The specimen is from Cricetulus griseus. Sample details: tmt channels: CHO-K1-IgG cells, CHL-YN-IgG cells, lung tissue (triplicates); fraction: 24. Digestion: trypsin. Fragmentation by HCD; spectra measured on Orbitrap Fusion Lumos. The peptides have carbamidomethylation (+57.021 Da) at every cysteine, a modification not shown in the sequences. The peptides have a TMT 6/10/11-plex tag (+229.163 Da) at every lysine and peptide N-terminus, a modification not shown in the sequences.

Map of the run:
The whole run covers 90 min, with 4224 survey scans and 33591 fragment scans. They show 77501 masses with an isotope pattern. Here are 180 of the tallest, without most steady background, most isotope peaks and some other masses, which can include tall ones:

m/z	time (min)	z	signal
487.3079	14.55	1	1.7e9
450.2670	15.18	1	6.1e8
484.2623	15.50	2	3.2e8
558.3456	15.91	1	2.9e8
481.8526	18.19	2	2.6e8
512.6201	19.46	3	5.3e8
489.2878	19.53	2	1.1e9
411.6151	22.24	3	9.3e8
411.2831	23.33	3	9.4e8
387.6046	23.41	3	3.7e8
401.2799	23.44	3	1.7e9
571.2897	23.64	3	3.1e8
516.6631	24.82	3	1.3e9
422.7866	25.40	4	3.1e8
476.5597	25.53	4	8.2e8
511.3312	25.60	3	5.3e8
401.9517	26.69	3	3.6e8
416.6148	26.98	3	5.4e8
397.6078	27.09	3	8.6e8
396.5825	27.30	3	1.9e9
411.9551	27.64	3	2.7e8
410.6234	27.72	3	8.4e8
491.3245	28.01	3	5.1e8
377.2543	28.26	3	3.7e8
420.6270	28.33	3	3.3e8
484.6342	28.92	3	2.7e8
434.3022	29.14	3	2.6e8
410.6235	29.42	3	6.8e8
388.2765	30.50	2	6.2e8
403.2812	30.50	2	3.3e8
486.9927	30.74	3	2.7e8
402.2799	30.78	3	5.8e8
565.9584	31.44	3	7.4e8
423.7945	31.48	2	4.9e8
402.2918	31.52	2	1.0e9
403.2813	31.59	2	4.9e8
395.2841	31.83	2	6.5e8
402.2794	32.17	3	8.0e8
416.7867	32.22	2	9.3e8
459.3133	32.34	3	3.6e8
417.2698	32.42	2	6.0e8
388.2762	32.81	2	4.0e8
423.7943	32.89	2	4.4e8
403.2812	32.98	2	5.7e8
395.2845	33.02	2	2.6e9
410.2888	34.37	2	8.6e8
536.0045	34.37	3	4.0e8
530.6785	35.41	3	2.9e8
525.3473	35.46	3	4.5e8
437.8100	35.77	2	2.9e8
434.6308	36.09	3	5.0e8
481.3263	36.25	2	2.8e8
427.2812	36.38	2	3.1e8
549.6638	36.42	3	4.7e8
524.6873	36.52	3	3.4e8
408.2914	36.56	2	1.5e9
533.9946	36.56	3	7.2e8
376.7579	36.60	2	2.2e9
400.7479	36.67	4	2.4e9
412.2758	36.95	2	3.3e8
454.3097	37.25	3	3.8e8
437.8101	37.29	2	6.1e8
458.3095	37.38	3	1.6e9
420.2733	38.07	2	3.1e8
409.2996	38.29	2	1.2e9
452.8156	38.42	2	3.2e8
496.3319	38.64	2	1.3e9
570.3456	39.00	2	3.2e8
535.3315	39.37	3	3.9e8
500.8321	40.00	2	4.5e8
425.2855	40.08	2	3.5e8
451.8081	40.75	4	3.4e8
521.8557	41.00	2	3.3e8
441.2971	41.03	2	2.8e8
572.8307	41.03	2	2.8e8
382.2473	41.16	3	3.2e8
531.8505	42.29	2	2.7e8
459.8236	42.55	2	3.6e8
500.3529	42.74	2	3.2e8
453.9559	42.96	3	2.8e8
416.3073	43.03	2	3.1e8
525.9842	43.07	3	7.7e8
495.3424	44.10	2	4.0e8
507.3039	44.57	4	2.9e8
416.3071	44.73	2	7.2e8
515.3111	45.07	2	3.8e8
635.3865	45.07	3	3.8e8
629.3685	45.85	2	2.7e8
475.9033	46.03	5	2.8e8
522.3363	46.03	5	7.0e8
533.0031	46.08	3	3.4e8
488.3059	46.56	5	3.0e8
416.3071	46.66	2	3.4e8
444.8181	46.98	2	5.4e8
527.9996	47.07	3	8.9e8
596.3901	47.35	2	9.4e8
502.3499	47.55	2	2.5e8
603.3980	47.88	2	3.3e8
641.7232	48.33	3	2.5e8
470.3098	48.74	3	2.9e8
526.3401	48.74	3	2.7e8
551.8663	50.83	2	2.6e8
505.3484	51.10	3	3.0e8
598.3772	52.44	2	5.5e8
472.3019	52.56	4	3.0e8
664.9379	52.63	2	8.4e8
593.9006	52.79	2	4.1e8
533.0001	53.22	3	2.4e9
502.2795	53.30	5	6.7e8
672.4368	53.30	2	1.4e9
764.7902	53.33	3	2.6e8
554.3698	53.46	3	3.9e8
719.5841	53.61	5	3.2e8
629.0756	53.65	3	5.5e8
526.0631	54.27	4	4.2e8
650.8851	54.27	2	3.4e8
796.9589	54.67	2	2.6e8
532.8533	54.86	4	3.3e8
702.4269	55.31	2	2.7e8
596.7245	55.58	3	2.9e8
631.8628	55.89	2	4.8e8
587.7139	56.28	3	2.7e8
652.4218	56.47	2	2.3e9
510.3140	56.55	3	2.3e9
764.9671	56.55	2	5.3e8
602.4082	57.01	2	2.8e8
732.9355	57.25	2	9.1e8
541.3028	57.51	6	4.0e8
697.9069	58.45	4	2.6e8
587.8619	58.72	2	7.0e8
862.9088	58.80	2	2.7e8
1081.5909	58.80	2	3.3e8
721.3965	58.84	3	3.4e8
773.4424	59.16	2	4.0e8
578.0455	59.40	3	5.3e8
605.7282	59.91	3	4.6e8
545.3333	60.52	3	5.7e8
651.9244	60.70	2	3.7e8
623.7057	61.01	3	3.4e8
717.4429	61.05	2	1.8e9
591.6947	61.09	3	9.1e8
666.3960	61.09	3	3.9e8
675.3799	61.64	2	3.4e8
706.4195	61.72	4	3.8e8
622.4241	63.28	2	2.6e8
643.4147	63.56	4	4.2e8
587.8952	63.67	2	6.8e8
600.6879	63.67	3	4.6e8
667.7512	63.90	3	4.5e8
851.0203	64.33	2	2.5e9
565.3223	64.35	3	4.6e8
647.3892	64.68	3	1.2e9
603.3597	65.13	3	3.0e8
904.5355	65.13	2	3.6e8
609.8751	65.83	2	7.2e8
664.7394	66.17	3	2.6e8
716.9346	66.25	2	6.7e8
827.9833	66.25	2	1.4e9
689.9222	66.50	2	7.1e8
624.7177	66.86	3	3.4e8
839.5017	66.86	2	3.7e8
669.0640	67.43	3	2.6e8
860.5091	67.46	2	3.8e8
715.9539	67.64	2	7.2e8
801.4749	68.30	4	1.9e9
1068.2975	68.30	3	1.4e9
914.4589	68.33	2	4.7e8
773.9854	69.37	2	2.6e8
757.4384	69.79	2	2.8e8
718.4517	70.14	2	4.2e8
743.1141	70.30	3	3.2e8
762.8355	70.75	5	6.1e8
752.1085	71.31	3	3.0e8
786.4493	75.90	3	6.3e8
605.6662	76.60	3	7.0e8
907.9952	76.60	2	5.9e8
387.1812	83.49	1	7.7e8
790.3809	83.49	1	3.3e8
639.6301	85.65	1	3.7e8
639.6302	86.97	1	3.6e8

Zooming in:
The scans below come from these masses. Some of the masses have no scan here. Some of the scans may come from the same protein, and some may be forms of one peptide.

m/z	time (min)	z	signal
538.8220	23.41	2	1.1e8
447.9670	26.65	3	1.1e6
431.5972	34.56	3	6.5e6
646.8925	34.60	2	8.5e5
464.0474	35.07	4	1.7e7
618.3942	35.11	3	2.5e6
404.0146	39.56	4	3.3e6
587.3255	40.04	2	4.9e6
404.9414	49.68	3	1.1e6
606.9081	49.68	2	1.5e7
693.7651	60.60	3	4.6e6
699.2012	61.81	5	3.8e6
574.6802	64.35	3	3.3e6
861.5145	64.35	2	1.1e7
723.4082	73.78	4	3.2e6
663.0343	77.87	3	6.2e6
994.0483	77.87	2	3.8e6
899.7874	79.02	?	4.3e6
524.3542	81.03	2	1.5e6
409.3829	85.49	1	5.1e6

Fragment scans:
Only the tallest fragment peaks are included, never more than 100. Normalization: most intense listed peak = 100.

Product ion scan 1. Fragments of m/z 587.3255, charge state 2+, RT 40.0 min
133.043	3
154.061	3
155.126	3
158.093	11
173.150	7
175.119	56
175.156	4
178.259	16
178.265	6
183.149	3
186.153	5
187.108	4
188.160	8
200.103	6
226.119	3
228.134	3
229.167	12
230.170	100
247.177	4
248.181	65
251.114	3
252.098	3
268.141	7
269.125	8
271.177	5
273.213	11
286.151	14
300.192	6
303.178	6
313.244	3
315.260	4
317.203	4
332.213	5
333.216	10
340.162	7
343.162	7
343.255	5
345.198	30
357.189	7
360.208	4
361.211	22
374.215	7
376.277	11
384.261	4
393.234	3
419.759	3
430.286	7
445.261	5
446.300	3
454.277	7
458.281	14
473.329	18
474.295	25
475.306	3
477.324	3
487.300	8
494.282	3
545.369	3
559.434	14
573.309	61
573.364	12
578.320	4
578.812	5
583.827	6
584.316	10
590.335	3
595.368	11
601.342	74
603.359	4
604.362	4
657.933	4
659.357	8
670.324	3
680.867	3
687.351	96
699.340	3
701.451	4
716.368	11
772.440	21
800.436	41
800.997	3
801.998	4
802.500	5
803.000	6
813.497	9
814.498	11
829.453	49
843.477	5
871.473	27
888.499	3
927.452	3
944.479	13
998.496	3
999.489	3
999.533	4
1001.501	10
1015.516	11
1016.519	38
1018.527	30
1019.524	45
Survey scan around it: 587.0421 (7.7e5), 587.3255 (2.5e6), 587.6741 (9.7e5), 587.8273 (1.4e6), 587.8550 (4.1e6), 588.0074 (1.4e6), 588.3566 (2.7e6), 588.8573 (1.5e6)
Identified fragments: 175.119 (y1 +R) | 303.178 (y2 +Q) | 374.215 (y3 +A) | 487.300 (y4 +L) | 601.342 (y5 +N) | 716.368 (y6 +D) | 829.453 (y7 +I) | 345.198 (b1 +D) | 458.281 (b2 +I) | 573.309 (b3 +D) | 687.351 (b4 +N) | 800.436 (b5 +L) | 871.473 (b6 +A) | 999.533 (b7 +Q) | 158.093 (y1-NH3) | 286.151 (y2-NH3) | 357.189 (y3-NH3) | 584.316 (y5-NH3) | 699.340 (y6-NH3) | 670.324 (b4-NH3) | 317.203 (a1) | 430.286 (a2) | 659.357 (a4) | 772.440 (a5) | 843.477 (a6) | 578.320 (p-H2O(2+)) | 578.812 (p-NH3(2+)) | 200.103 (int(AQ)) | 228.134 (int(NL)) | 343.162 (int(IDN)) | 230.170 (whole tag)
What it could be:
1. DIDNLAQR	0.99
Source protein: Lectin, mannose-binding, 1 (Lman1, A0A8C2LZ98)

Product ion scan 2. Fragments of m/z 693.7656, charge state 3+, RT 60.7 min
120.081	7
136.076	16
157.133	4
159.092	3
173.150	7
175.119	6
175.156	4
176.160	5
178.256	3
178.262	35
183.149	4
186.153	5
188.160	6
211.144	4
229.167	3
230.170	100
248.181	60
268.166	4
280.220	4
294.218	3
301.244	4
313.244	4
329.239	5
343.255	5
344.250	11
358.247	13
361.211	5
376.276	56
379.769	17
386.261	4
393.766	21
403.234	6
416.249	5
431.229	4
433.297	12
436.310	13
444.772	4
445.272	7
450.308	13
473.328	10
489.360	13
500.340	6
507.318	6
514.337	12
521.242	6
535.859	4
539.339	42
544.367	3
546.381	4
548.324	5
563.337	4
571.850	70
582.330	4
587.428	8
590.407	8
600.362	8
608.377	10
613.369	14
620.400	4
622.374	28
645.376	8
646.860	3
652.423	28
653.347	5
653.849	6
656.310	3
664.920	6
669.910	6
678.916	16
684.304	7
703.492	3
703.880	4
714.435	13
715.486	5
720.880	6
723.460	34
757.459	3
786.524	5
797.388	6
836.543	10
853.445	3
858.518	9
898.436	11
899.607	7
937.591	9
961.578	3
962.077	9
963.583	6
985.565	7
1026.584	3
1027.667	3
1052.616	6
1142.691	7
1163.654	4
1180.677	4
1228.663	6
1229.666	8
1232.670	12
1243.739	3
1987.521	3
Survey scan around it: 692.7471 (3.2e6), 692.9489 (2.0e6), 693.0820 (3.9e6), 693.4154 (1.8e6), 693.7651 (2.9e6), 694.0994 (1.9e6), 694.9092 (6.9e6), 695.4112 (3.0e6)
Identified fragments: 376.276 (y1 +K) | 539.339 (y2 +Y) | 652.423 (y3 +L) | 723.460 (y4 +A) | 836.543 (y5 +L) | 937.591 (y6 +T) | 1052.616 (y7 +D) | 1180.677 (y8 +Q) | 587.428 (b1 +K) | 294.218 (b1(2+)) | 715.486 (b2 +Q) | 358.247 (b2(2+)) | 786.524 (b3 +A) | 393.766 (b3(2+)) | 899.607 (b4 +L) | 450.308 (b4(2+)) | 1027.667 (b5 +Q) | 514.337 (b5(2+)) | 1142.691 (b6 +D) | 571.850 (b6(2+)) | 1243.739 (b7 +T) | 622.374 (b7(2+)) | 678.916 (b8(2+) +L) | 714.435 (b9(2+) +A) | 1163.654 (y8-NH3) | 582.330 (y8-NH3(2+)) | 563.337 (b6-NH3(2+)) | 613.369 (b7-H2O(2+)) | 669.910 (b8-H2O(2+)) | 136.076 (imm Y) | 230.170 (whole tag)
What it could be:
1. KQALQDTLALYK	0.99
Source protein: Spectrin beta chain (Sptbn1, A0A8C2QCP7)

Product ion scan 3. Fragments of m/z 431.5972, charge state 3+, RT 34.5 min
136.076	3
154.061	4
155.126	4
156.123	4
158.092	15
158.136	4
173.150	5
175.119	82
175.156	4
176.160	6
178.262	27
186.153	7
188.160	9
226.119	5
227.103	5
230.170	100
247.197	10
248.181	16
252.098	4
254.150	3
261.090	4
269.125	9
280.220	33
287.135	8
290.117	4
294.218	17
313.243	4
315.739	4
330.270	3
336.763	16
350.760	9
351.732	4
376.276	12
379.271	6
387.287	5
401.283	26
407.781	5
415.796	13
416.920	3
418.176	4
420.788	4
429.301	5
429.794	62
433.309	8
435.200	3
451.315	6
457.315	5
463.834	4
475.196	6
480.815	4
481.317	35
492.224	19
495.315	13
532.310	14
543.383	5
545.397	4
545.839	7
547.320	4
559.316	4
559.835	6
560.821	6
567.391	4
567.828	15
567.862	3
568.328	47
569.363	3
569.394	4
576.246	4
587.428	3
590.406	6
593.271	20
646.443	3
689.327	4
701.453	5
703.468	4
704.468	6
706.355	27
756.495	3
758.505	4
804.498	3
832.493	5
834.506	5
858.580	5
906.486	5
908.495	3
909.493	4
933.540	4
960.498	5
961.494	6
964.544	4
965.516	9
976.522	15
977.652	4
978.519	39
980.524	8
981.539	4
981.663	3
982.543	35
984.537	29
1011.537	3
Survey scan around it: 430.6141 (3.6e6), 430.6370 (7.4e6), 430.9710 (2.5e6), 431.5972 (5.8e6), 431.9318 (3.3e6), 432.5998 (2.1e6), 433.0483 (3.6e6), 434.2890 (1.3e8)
Identified fragments: 175.119 (y1 +R) | 435.200 (y3 +ME) | 492.224 (y4 +G) | 593.271 (y5 +T) | 706.355 (y6 +L) | 587.428 (b1 +K) | 294.218 (b1(2+)) | 350.760 (b2(2+) +L) | 401.283 (b3(2+) +T) | 858.580 (b4 +G) | 429.794 (b4(2+)) | 495.315 (b5(2+) +M) | 559.835 (b6(2+) +E) | 158.092 (y1-NH3) | 287.135 (y2-NH3) | 418.176 (y3-NH3) | 475.196 (y4-NH3) | 576.246 (y5-NH3) | 689.327 (y6-NH3) | 420.788 (b4-H2O(2+)) | 290.117 (int(TGM)) | 230.170 (whole tag)
What it could be:
1. KLTGMER	0.99
Source protein: Spectrin beta chain (Sptbn1, A0A8C2QCP7)

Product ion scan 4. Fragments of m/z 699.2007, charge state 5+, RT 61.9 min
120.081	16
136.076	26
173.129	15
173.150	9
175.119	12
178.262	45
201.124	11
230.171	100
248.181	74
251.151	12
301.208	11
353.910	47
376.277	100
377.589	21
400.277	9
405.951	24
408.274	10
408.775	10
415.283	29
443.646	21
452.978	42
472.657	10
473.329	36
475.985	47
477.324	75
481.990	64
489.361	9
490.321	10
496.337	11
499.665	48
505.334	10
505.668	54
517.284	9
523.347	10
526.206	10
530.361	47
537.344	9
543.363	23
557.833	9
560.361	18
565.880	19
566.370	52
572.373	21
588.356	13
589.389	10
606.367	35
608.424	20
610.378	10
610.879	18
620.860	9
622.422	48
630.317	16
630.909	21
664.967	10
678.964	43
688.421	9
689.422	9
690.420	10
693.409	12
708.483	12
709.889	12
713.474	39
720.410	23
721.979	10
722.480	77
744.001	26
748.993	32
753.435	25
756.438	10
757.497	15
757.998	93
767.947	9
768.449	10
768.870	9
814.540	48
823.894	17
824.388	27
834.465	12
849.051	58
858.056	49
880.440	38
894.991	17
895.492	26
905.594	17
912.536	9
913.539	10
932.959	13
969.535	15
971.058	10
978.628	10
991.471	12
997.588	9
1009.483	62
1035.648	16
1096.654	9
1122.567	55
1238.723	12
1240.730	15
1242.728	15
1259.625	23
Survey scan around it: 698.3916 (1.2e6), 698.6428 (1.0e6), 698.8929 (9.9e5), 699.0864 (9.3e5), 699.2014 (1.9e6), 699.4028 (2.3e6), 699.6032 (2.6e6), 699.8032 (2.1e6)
Identified fragments: 376.277 (y1 +K) | 477.324 (y2 +T) | 606.367 (y3 +E) | 720.410 (y4 +N) | 880.440 (y5 +C) | 1009.483 (y6 +E) | 1122.567 (y7 +L) | 1259.625 (y8 +H) | 630.317 (y8(2+)) | 768.870 (y10(2+) +NY) | 932.959 (y13(2+) +SIQ) | 530.361 (b3(2+) +KKD) | 353.910 (b3(3+)) | 565.880 (b4(2+) +A) | 377.589 (b4(3+)) | 622.422 (b5(2+) +L) | 415.283 (b5(3+)) | 678.964 (b6(2+) +L) | 452.978 (b6(3+)) | 722.480 (b7(2+) +S) | 481.990 (b7(3+)) | 757.998 (b8(2+) +A) | 505.668 (b8(3+)) | 814.540 (b9(2+) +L) | 543.363 (b9(3+)) | 858.056 (b10(2+) +S) | 572.373 (b10(3+)) | 978.628 (b12(2+) +IQ) | 1035.648 (b13(2+) +N) | 588.356 (y3-H2O) | 991.471 (y6-H2O) | 823.894 (y11-H2O(2+)) | 824.388 (y11-NH3(2+)) | 713.474 (b7-H2O(2+)) | 748.993 (b8-H2O(2+)) | 849.051 (b10-H2O(2+)) | 905.594 (b11-H2O(2+)) | 173.129 (int(LS-CO)) | 201.124 (int(LS)) | 251.151 (int(HL)) | 136.076 (imm Y) | 230.171 (whole tag)
What it could be:
1. KKDALLSALSIQNYHLECNETK	0.99
Source protein: Spectrin beta chain (Sptbn1, A0A8C2QCP7)

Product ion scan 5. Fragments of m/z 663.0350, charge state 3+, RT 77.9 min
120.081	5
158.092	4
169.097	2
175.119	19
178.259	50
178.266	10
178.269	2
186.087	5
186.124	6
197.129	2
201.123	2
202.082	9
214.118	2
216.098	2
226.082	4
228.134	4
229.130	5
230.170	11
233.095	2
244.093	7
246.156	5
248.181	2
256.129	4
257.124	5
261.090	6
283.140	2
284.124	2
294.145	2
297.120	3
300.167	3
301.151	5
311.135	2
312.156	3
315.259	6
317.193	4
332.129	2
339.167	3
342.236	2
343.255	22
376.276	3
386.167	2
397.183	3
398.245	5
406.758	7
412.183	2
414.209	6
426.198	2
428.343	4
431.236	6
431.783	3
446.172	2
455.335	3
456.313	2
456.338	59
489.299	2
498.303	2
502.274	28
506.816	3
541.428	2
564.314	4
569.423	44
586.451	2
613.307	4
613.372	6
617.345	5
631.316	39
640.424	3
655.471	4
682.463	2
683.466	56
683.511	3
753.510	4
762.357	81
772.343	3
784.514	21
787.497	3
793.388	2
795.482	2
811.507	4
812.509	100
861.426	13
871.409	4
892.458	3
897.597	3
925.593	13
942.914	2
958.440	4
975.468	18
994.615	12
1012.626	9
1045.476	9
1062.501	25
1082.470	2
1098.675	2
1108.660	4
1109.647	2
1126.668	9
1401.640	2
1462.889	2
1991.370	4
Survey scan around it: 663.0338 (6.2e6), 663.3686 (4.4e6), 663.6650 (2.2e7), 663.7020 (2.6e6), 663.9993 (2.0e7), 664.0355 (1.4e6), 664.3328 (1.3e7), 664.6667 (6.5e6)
Identified fragments: 175.119 (y1 +R) | 246.156 (y2 +A) | 317.193 (y3 +A) | 431.236 (y4 +N) | 502.274 (y5 +A) | 631.316 (y6 +E) | 762.357 (y7 +M) | 861.426 (y8 +V) | 975.468 (y9 +N) | 1062.501 (y10 +S) | 343.255 (b1 +L) | 456.338 (b2 +I) | 569.423 (b3 +I) | 683.466 (b4 +N) | 812.509 (b5 +E) | 925.593 (b6 +L) | 1012.626 (b7 +S) | 1126.668 (b8 +N) | 158.092 (y1-NH3) | 229.130 (y2-NH3) | 300.167 (y3-NH3) | 414.209 (y4-NH3) | 613.307 (y6-H2O) | 958.440 (y9-NH3) | 1045.476 (y10-NH3) | 1401.640 (y13-NH3) | 795.482 (b5-NH3) | 994.615 (b7-H2O) | 1108.660 (b8-H2O) | 1109.647 (b8-NH3) | 315.259 (a1) | 428.343 (a2) | 541.428 (a3) | 655.471 (a4) | 784.514 (a5) | 897.597 (a6) | 1098.675 (a8) | 186.087 (int(AN)) | 186.124 (int(NV-CO)) | 201.123 (int(LS)) | 202.082 (int(SN)) | 214.118 (int(NV)) | 216.098 (int(NE-CO)) | 226.082 (int(NE-H2O)) | 228.134 (int(IN)) | 233.095 (int(ME-CO)) | 244.093 (int(NE)) | 257.124 (int(ANA)) | 261.090 (int(ME)) | 283.140 (int(SNV-H2O)) | 301.151 (int(SNV)) | 332.129 (int(MEA)) | 386.167 (int(EANA)) | 446.172 (int(MEAN)) | 230.170 (whole tag)
What it could be:
1. LIINELSNVMEANAAR	0.99
Source protein: Importin-9 isoform X1 (Ipo9, A0A9J7G467)

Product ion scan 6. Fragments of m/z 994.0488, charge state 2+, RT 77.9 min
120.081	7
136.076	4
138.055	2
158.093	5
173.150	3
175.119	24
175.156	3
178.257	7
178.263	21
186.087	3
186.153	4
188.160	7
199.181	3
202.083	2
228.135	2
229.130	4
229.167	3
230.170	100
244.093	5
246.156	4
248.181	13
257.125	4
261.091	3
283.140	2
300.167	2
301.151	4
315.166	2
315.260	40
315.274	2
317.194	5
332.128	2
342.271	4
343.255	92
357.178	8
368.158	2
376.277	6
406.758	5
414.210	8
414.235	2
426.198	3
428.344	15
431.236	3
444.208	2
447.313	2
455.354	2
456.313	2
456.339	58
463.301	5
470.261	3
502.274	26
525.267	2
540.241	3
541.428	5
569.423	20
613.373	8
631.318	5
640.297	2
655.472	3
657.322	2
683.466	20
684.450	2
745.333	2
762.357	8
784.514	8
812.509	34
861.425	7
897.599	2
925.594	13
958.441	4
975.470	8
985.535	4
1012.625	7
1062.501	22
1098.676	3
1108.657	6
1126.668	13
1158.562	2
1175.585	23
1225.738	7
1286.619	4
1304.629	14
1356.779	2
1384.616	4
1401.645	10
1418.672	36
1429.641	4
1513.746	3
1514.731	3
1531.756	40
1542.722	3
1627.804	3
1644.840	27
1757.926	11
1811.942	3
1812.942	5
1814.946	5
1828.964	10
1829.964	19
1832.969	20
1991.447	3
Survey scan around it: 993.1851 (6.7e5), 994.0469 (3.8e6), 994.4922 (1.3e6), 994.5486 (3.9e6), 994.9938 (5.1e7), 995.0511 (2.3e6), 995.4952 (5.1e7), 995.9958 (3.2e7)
The same neutral mass as scan 5, in a different charge state and at about the same time. The peaks in common include scan 5's y3, y4, y5, y6, y7, y8, y9 and y10.
Identified fragments: 175.119 (y1 +R) | 246.156 (y2 +A) | 317.194 (y3 +A) | 431.236 (y4 +N) | 502.274 (y5 +A) | 631.318 (y6 +E) | 762.357 (y7 +M) | 861.425 (y8 +V) | 975.470 (y9 +N) | 1062.501 (y10 +S) | 1175.585 (y11 +L) | 1304.629 (y12 +E) | 1418.672 (y13 +N) | 1531.756 (y14 +I) | 1644.840 (y15 +I) | 343.255 (b1 +L) | 456.339 (b2 +I) | 569.423 (b3 +I) | 683.466 (b4 +N) | 812.509 (b5 +E) | 925.594 (b6 +L) | 1012.625 (b7 +S) | 1126.668 (b8 +N) | 1225.738 (b9 +V) | 1356.779 (b10 +M) | 158.093 (y1-NH3) | 229.130 (y2-NH3) | 300.167 (y3-NH3) | 414.210 (y4-NH3) | 745.333 (y7-NH3) | 958.441 (y9-NH3) | 1158.562 (y11-NH3) | 1286.619 (y12-H2O) | 1401.645 (y13-NH3) | 1513.746 (y14-H2O) | 1514.731 (y14-NH3) | 1627.804 (y15-NH3) | 1108.657 (b8-H2O) | 315.260 (a1) | 428.344 (a2) | 541.428 (a3) | 655.472 (a4) | 784.514 (a5) | 897.599 (a6) | 1098.676 (a8) | 985.535 (p-NH3(2+)) | 186.087 (int(AN)) | 202.083 (int(SN)) | 228.135 (int(IN)) | 244.093 (int(NE)) | 257.125 (int(ANA)) | 261.091 (int(ME)) | 283.140 (int(SNV-H2O)) | 301.151 (int(SNV)) | 315.166 (int(LSN)) | 332.128 (int(MEA)) | 357.178 (int(INE)) | 414.235 (int(LSNV)) | 444.208 (int(NELS)) | 470.261 (int(IINE)) | 230.170 (whole tag)
What it could be:
1. LIINELSNVMEANAAR	0.99
Source protein: Importin-9 isoform X1 (Ipo9, A0A9J7G467)

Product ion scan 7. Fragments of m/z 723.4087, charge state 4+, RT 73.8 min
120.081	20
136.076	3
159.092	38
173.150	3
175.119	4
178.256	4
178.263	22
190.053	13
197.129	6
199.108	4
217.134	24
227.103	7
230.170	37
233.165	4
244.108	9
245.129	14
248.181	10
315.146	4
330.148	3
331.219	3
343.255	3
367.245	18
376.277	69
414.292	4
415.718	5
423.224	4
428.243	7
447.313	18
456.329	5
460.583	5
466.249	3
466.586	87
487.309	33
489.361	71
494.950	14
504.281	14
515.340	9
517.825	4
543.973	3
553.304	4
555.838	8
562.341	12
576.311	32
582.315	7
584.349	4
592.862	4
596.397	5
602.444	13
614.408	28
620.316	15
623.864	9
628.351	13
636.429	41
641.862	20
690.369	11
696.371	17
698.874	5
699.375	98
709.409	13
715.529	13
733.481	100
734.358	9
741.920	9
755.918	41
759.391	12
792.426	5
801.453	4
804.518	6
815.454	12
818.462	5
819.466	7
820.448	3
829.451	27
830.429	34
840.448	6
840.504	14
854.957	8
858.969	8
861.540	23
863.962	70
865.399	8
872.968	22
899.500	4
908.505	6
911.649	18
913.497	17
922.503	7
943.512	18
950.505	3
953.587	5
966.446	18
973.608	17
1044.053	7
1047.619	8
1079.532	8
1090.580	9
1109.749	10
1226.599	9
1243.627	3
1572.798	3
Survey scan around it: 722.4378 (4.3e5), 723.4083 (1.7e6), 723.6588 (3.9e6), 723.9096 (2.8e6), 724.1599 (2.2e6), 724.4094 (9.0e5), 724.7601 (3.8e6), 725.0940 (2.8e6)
Identified fragments: 376.277 (y1 +K) | 489.361 (y2 +L) | 636.429 (y3 +F) | 733.481 (y4 +P) | 367.245 (y4(2+)) | 804.518 (y5 +A) | 861.540 (y6 +G) | 1047.619 (y7 +W) | 331.219 (b1 +T) | 973.608 (b5) | 487.309 (b5(2+)) | 555.838 (b6(2+) +H) | 584.349 (b7(2+) +G) | 641.862 (b8(2+) +D) | 428.243 (b8(3+)) | 699.375 (b9(2+) +D) | 466.586 (b9(3+)) | 755.918 (b10(2+) +L) | 504.281 (b10(3+)) | 829.451 (b11(2+) +F) | 553.304 (b11(3+)) | 872.968 (b12(2+) +S) | 582.315 (b12(3+)) | 922.503 (b13(2+) +V) | 1044.053 (b15(2+) +WG) | 696.371 (b15(3+)) | 950.505 (y15-H2O(2+)) | 690.369 (b9-H2O(2+)) | 820.448 (b11-H2O(2+)) | 863.962 (b12-H2O(2+)) | 913.497 (b13-H2O(2+)) | 217.134 (int(PF-CO)) | 244.108 (int(WG)) | 245.129 (int(PF)) | 315.146 (int(WGA)) | 120.081 (imm F) | 159.092 (imm W) | 230.170 (whole tag)
What it could be:
1. TLKGDHGDDLFSVWGAPFLK	0.99
Source protein: Liver carboxylesterase 1-like protein (H671_3g9582, A0A061ID92)

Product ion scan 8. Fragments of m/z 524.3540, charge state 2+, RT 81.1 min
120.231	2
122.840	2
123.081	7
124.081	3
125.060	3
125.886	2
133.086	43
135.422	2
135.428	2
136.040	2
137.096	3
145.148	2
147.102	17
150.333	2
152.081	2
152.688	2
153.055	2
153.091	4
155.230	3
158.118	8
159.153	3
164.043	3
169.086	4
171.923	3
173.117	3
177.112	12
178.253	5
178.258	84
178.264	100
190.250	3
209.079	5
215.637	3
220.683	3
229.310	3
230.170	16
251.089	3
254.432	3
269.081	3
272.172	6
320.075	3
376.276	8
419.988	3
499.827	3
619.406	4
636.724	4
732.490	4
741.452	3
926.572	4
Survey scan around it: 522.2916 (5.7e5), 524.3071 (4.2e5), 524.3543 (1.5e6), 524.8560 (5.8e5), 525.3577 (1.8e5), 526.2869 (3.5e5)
Identified fragments: nothing assigned
What it could be: unknown

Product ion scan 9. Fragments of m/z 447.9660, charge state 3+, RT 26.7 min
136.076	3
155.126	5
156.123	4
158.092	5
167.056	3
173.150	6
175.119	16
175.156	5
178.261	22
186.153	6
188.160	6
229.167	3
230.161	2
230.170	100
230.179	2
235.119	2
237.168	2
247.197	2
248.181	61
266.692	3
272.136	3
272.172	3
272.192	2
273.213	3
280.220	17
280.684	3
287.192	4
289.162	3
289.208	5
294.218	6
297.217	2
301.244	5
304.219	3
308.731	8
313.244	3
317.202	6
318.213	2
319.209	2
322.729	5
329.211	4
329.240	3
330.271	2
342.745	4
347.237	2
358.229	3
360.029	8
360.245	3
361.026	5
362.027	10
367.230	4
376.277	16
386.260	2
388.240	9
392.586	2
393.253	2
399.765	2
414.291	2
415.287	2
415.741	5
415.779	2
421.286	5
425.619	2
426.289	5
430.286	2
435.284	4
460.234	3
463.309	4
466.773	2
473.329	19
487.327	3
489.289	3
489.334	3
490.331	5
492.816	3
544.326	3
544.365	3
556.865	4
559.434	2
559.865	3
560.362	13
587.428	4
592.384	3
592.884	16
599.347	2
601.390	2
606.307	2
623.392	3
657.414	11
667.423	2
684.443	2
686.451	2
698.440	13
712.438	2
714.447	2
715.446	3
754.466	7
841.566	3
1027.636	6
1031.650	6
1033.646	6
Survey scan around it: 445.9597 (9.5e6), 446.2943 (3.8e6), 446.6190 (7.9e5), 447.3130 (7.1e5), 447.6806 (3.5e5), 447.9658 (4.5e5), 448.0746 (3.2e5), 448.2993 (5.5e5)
Identified fragments: 376.277 (y1 +K) | 473.329 (y2 +P) | 237.168 (y2(2+)) | 544.365 (y3 +A) | 601.390 (y4 +G) | 698.440 (y5 +P) | 287.192 (b1 +G) | 322.729 (b2(2+) +K) | 399.765 (b4(2+) +PG) | 435.284 (b5(2+) +A) | 230.170 (whole tag)
What it could be:
1. GKPGAPK	0.90
Source protein: a variant or close relative of Striatin-interacting protein 1 (Strip1, A0A9J7J9C3)

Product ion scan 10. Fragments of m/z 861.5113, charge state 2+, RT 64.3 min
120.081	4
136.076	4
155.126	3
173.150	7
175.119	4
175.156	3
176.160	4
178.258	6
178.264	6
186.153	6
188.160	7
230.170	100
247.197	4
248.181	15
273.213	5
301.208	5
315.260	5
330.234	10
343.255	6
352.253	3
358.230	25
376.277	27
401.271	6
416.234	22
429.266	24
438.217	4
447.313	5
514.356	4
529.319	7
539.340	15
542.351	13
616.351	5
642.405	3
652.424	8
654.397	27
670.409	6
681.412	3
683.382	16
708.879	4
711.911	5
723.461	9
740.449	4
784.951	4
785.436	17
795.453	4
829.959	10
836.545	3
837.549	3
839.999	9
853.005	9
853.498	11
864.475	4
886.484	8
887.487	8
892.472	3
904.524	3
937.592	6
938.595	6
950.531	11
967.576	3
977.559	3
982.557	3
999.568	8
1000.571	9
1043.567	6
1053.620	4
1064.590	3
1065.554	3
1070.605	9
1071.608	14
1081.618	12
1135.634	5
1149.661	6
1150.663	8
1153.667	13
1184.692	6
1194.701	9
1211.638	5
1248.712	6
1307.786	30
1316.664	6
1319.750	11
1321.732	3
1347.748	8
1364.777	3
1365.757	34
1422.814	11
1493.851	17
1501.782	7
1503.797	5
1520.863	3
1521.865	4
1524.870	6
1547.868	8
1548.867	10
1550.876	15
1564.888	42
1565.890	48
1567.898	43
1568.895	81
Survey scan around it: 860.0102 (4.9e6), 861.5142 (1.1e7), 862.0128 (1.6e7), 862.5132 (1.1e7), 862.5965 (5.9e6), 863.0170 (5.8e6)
Against scan 2, the neutral mass is about 357.27 Da lighter. Recurring here: that scan's y1, y2, y3, y4, y5 and y6. Moved by the same mass: that scan's b3 to 429.266 (b2 here), b4 to 542.351 (b3 here), b5 to 670.409 (b4 here), b6 to 785.436 (b5 here), b7 to 886.484 (b6 here).
Identified fragments: 376.277 (y1 +K) | 539.340 (y2 +Y) | 652.424 (y3 +L) | 723.461 (y4 +A) | 836.545 (y5 +L) | 937.592 (y6 +T) | 358.230 (b1 +Q) | 429.266 (b2 +A) | 542.351 (b3 +L) | 670.409 (b4 +Q) | 785.436 (b5 +D) | 886.484 (b6 +T) | 999.568 (b7 +L) | 1070.605 (b8 +A) | 330.234 (a1) | 401.271 (a2) | 514.356 (a3) | 853.005 (p-NH3(2+)) | 136.076 (imm Y) | 230.170 (whole tag) | 837.549 (y5 13C) | 887.487 (b6 13C) | 938.595 (y6 13C) | 1000.571 (b7 13C)
What it could be:
1. QALQDTLALYK	0.99
Source protein: Spectrin beta chain (Sptbn1, A0A8C2QCP7)

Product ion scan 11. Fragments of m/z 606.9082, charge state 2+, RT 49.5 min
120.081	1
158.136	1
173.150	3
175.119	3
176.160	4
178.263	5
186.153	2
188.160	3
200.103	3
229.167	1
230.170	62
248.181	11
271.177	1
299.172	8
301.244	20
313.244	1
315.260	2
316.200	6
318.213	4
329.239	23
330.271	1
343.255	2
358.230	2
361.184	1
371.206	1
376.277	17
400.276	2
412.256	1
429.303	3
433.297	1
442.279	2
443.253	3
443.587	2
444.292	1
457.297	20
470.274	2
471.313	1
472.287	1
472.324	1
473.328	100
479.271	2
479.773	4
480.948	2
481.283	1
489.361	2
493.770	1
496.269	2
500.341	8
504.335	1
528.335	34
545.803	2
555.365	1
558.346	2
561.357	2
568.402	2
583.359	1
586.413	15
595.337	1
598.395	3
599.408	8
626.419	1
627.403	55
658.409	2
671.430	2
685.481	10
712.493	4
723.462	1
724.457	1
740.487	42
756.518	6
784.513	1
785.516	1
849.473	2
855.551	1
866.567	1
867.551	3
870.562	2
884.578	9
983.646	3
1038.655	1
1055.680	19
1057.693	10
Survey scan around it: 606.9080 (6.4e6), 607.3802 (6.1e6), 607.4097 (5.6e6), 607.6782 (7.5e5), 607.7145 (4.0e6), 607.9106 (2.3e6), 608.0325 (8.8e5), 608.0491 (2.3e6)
Identified fragments: 376.277 (y1 +K) | 473.328 (y2 +P) | 586.413 (y3 +I) | 685.481 (y4 +V) | 756.518 (y5 +A) | 884.578 (y6 +Q) | 329.239 (b1 +V) | 457.297 (b2 +Q) | 528.335 (b3 +A) | 627.403 (b4 +V) | 740.487 (b5 +I) | 568.402 (y3-H2O) | 867.551 (y6-NH3) | 723.462 (b5-NH3) | 301.244 (a1) | 429.303 (a2) | 500.341 (a3) | 599.408 (a4) | 712.493 (a5) | 598.395 (p-NH3(2+)) | 200.103 (int(QA)) | 299.172 (int(QAV)) | 412.256 (int(QAVI)) | 230.170 (whole tag)
What it could be:
1. VQAVIPK	0.99
Source protein: Pulmonary surfactant-associated protein B (Sftpb, A0A8C2MPV0)

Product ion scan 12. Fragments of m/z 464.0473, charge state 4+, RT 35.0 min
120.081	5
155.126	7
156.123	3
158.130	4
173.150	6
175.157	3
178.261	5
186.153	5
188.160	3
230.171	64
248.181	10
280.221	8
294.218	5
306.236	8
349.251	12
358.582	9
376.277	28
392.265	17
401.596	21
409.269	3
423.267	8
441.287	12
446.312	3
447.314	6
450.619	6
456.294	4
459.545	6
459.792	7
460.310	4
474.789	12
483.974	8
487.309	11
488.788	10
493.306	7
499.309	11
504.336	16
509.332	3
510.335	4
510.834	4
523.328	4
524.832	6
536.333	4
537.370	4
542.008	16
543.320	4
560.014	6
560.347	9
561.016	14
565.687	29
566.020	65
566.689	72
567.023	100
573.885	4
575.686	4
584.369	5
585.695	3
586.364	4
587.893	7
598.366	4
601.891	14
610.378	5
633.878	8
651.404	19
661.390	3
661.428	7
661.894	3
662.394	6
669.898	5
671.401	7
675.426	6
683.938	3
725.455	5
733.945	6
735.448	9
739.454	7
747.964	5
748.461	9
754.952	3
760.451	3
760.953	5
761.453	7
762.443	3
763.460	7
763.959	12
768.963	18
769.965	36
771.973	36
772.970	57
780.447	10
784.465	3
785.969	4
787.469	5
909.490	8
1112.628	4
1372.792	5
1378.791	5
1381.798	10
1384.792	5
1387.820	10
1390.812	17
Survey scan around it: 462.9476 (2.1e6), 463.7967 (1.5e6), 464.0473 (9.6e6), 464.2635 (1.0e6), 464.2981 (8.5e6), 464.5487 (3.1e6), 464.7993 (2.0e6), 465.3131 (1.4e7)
Identified fragments: 376.277 (y1 +K) | 504.336 (y2 +Q) | 651.404 (y3 +F) | 780.447 (y4 +E) | 909.490 (y5 +E) | 633.878 (y6(2+) +K) | 294.218 (b1(2+) +K) | 537.370 (b3(2+) +KE) | 358.582 (b3(3+)) | 601.891 (b4(2+) +E) | 401.596 (b4(3+)) | 675.426 (b5(2+) +F) | 450.619 (b5(3+)) | 739.454 (b6(2+) +Q) | 493.306 (b6(3+)) | 487.309 (y2-NH3) | 762.443 (y4-H2O) | 459.545 (p-H2O(4+)) | 459.792 (p-NH3(4+)) | 120.081 (imm F) | 230.171 (whole tag)
What it could be:
1. KKEEFQK	0.99
Source protein: Lectin, mannose-binding, 1 (Lman1, A0A8C2LZ98)

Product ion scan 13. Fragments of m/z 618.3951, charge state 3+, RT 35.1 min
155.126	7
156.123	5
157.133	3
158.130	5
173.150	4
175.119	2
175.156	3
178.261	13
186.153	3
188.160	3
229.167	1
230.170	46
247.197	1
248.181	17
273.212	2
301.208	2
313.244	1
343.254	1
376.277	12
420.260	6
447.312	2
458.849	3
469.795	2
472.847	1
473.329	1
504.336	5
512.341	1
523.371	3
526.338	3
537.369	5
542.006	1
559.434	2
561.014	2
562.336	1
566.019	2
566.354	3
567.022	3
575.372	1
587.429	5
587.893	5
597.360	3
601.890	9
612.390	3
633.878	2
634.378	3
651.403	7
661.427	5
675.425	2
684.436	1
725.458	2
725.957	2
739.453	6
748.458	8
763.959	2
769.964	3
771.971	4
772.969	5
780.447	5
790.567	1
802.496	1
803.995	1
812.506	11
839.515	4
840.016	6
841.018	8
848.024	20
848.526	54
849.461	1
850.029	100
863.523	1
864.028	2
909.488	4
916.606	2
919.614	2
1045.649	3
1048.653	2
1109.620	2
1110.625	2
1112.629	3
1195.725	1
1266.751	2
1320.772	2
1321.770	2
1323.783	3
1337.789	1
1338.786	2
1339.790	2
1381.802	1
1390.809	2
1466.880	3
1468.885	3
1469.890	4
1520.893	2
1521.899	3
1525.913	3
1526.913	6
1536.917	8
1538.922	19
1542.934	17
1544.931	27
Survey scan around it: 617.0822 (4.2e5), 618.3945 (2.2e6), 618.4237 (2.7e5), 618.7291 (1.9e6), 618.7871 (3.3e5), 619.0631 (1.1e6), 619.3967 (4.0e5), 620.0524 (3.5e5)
The same neutral mass as scan 12, in a different charge state and at about the same time. The peaks in common include scan 12's b5(2+), b6(2+), y1, y2, y3, y4, y5 and y6(2+).
Identified fragments: 376.277 (y1 +K) | 504.336 (y2 +Q) | 651.403 (y3 +F) | 780.447 (y4 +E) | 909.488 (y5 +E) | 1266.751 (y6 +K) | 633.878 (y6(2+)) | 587.429 (b1 +K) | 472.847 (b2(2+) +K) | 537.369 (b3(2+) +E) | 601.890 (b4(2+) +E) | 675.425 (b5(2+) +F) | 739.453 (b6(2+) +Q) | 634.378 (y3-NH3) | 559.434 (a1) | 612.390 (p-H2O(3+)) | 230.170 (whole tag)
What it could be:
1. KKEEFQK	0.90
Source protein: Lectin, mannose-binding, 1 (Lman1, A0A8C2LZ98)

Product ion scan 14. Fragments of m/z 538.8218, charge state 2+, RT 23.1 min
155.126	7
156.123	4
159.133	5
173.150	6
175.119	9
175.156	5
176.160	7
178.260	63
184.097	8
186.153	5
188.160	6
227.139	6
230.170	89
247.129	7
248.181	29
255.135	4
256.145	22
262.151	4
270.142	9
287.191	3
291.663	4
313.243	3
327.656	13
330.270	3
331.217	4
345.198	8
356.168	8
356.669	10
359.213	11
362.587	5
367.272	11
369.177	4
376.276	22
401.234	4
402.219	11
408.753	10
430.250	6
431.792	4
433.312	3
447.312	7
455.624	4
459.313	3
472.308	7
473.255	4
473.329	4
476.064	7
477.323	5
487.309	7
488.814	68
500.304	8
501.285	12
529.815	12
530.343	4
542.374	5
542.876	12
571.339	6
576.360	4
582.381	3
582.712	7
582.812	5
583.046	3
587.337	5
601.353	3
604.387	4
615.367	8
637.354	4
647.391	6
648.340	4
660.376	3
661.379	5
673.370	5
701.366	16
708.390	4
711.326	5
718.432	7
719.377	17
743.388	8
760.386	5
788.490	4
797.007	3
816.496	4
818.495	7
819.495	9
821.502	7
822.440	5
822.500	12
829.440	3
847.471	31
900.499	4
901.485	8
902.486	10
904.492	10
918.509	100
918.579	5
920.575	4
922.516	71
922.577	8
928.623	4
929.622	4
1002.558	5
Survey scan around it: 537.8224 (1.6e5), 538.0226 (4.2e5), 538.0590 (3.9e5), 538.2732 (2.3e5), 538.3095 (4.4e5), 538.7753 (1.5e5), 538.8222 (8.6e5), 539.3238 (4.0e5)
Identified fragments: nothing assigned
What it could be: none found

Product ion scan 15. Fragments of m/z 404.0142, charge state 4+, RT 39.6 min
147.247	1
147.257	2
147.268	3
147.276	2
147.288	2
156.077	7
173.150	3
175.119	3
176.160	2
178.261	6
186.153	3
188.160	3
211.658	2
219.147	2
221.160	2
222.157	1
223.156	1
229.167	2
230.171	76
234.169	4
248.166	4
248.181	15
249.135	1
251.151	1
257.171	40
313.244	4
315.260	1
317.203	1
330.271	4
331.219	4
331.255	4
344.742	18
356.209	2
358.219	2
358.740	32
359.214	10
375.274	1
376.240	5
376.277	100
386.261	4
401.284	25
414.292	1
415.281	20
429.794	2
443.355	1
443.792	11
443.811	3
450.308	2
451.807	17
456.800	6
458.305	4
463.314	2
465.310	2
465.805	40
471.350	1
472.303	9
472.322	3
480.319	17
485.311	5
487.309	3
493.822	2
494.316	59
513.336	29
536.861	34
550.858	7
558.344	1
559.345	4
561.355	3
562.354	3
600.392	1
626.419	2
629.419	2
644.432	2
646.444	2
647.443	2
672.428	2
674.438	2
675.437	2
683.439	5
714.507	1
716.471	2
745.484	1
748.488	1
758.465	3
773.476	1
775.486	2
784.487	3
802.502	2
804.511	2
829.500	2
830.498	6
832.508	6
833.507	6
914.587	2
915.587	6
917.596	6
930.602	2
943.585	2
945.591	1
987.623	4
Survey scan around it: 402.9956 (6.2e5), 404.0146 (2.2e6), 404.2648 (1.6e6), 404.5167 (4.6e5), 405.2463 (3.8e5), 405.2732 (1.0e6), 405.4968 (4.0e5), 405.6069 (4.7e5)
Identified fragments: 376.277 (y1 +K) | 513.336 (y2 +H) | 257.171 (y2(2+)) | 626.419 (y3 +L) | 683.439 (y4 +G) | 784.487 (y5 +T) | 359.214 (b1 +E) | 716.471 (b2 +K) | 358.740 (b2(2+)) | 415.281 (b3(2+) +L) | 930.602 (b4 +T) | 465.805 (b4(2+)) | 987.623 (b5 +G) | 494.316 (b5(2+)) | 550.858 (b6(2+) +L) | 456.800 (b4-H2O(2+)) | 485.311 (b5-H2O(2+)) | 331.219 (a1) | 223.156 (int(LH-CO)) | 251.151 (int(LH)) | 443.355 (int(KL-CO)) | 471.350 (int(KL)) | 629.419 (int(KLTG)) | 230.171 (whole tag)
What it could be:
1. EKLTGLHK	0.99
Source protein: Spectrin beta chain (Sptbn1, A0A8C2QCP7)

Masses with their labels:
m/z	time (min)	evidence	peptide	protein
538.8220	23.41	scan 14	unknown	-
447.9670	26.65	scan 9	GKPGAPK	a variant or close relative of Strip1
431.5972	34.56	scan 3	KLTGMER	Sptbn1
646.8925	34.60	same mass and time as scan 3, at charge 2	KLTGMER	Sptbn1
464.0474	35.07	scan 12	KKEEFQK	Lman1
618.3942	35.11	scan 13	KKEEFQK	Lman1
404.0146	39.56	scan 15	EKLTGLHK	Sptbn1
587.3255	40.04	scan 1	DIDNLAQR	Lman1
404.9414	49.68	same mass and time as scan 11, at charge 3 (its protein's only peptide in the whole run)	VQAVIPK	Sftpb (rests on one peptide)
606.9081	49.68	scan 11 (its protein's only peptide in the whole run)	VQAVIPK	Sftpb (rests on one peptide)
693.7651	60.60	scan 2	KQALQDTLALYK	Sptbn1
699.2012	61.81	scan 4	KKDALLSALSIQNYHLECNETK	Sptbn1
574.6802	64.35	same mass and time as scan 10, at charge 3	QALQDTLALYK	Sptbn1
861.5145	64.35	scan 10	QALQDTLALYK	Sptbn1
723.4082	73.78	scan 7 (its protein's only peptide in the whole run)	TLKGDHGDDLFSVWGAPFLK	Liver carboxylesterase 1-like protein (A0A061ID92) (rests on one peptide)
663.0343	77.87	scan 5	LIINELSNVMEANAAR	Ipo9
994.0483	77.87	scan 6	LIINELSNVMEANAAR	Ipo9
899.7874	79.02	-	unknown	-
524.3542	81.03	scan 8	unknown	-
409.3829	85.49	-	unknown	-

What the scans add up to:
- Scans 1, 12 and 13: 2 peptides of Lectin, mannose-binding, 1 (Lman1, A0A8C2LZ98). These scans cover residues 311-317 and 456-463 of its 517 residues.
- Scans 2, 3, 4, 10 and 15: 5 peptides of Spectrin beta chain (Sptbn1, A0A8C2QCP7). These scans cover residues 842-853, 947-968, 997-1003 and 1353-1360 of its 2363 residues.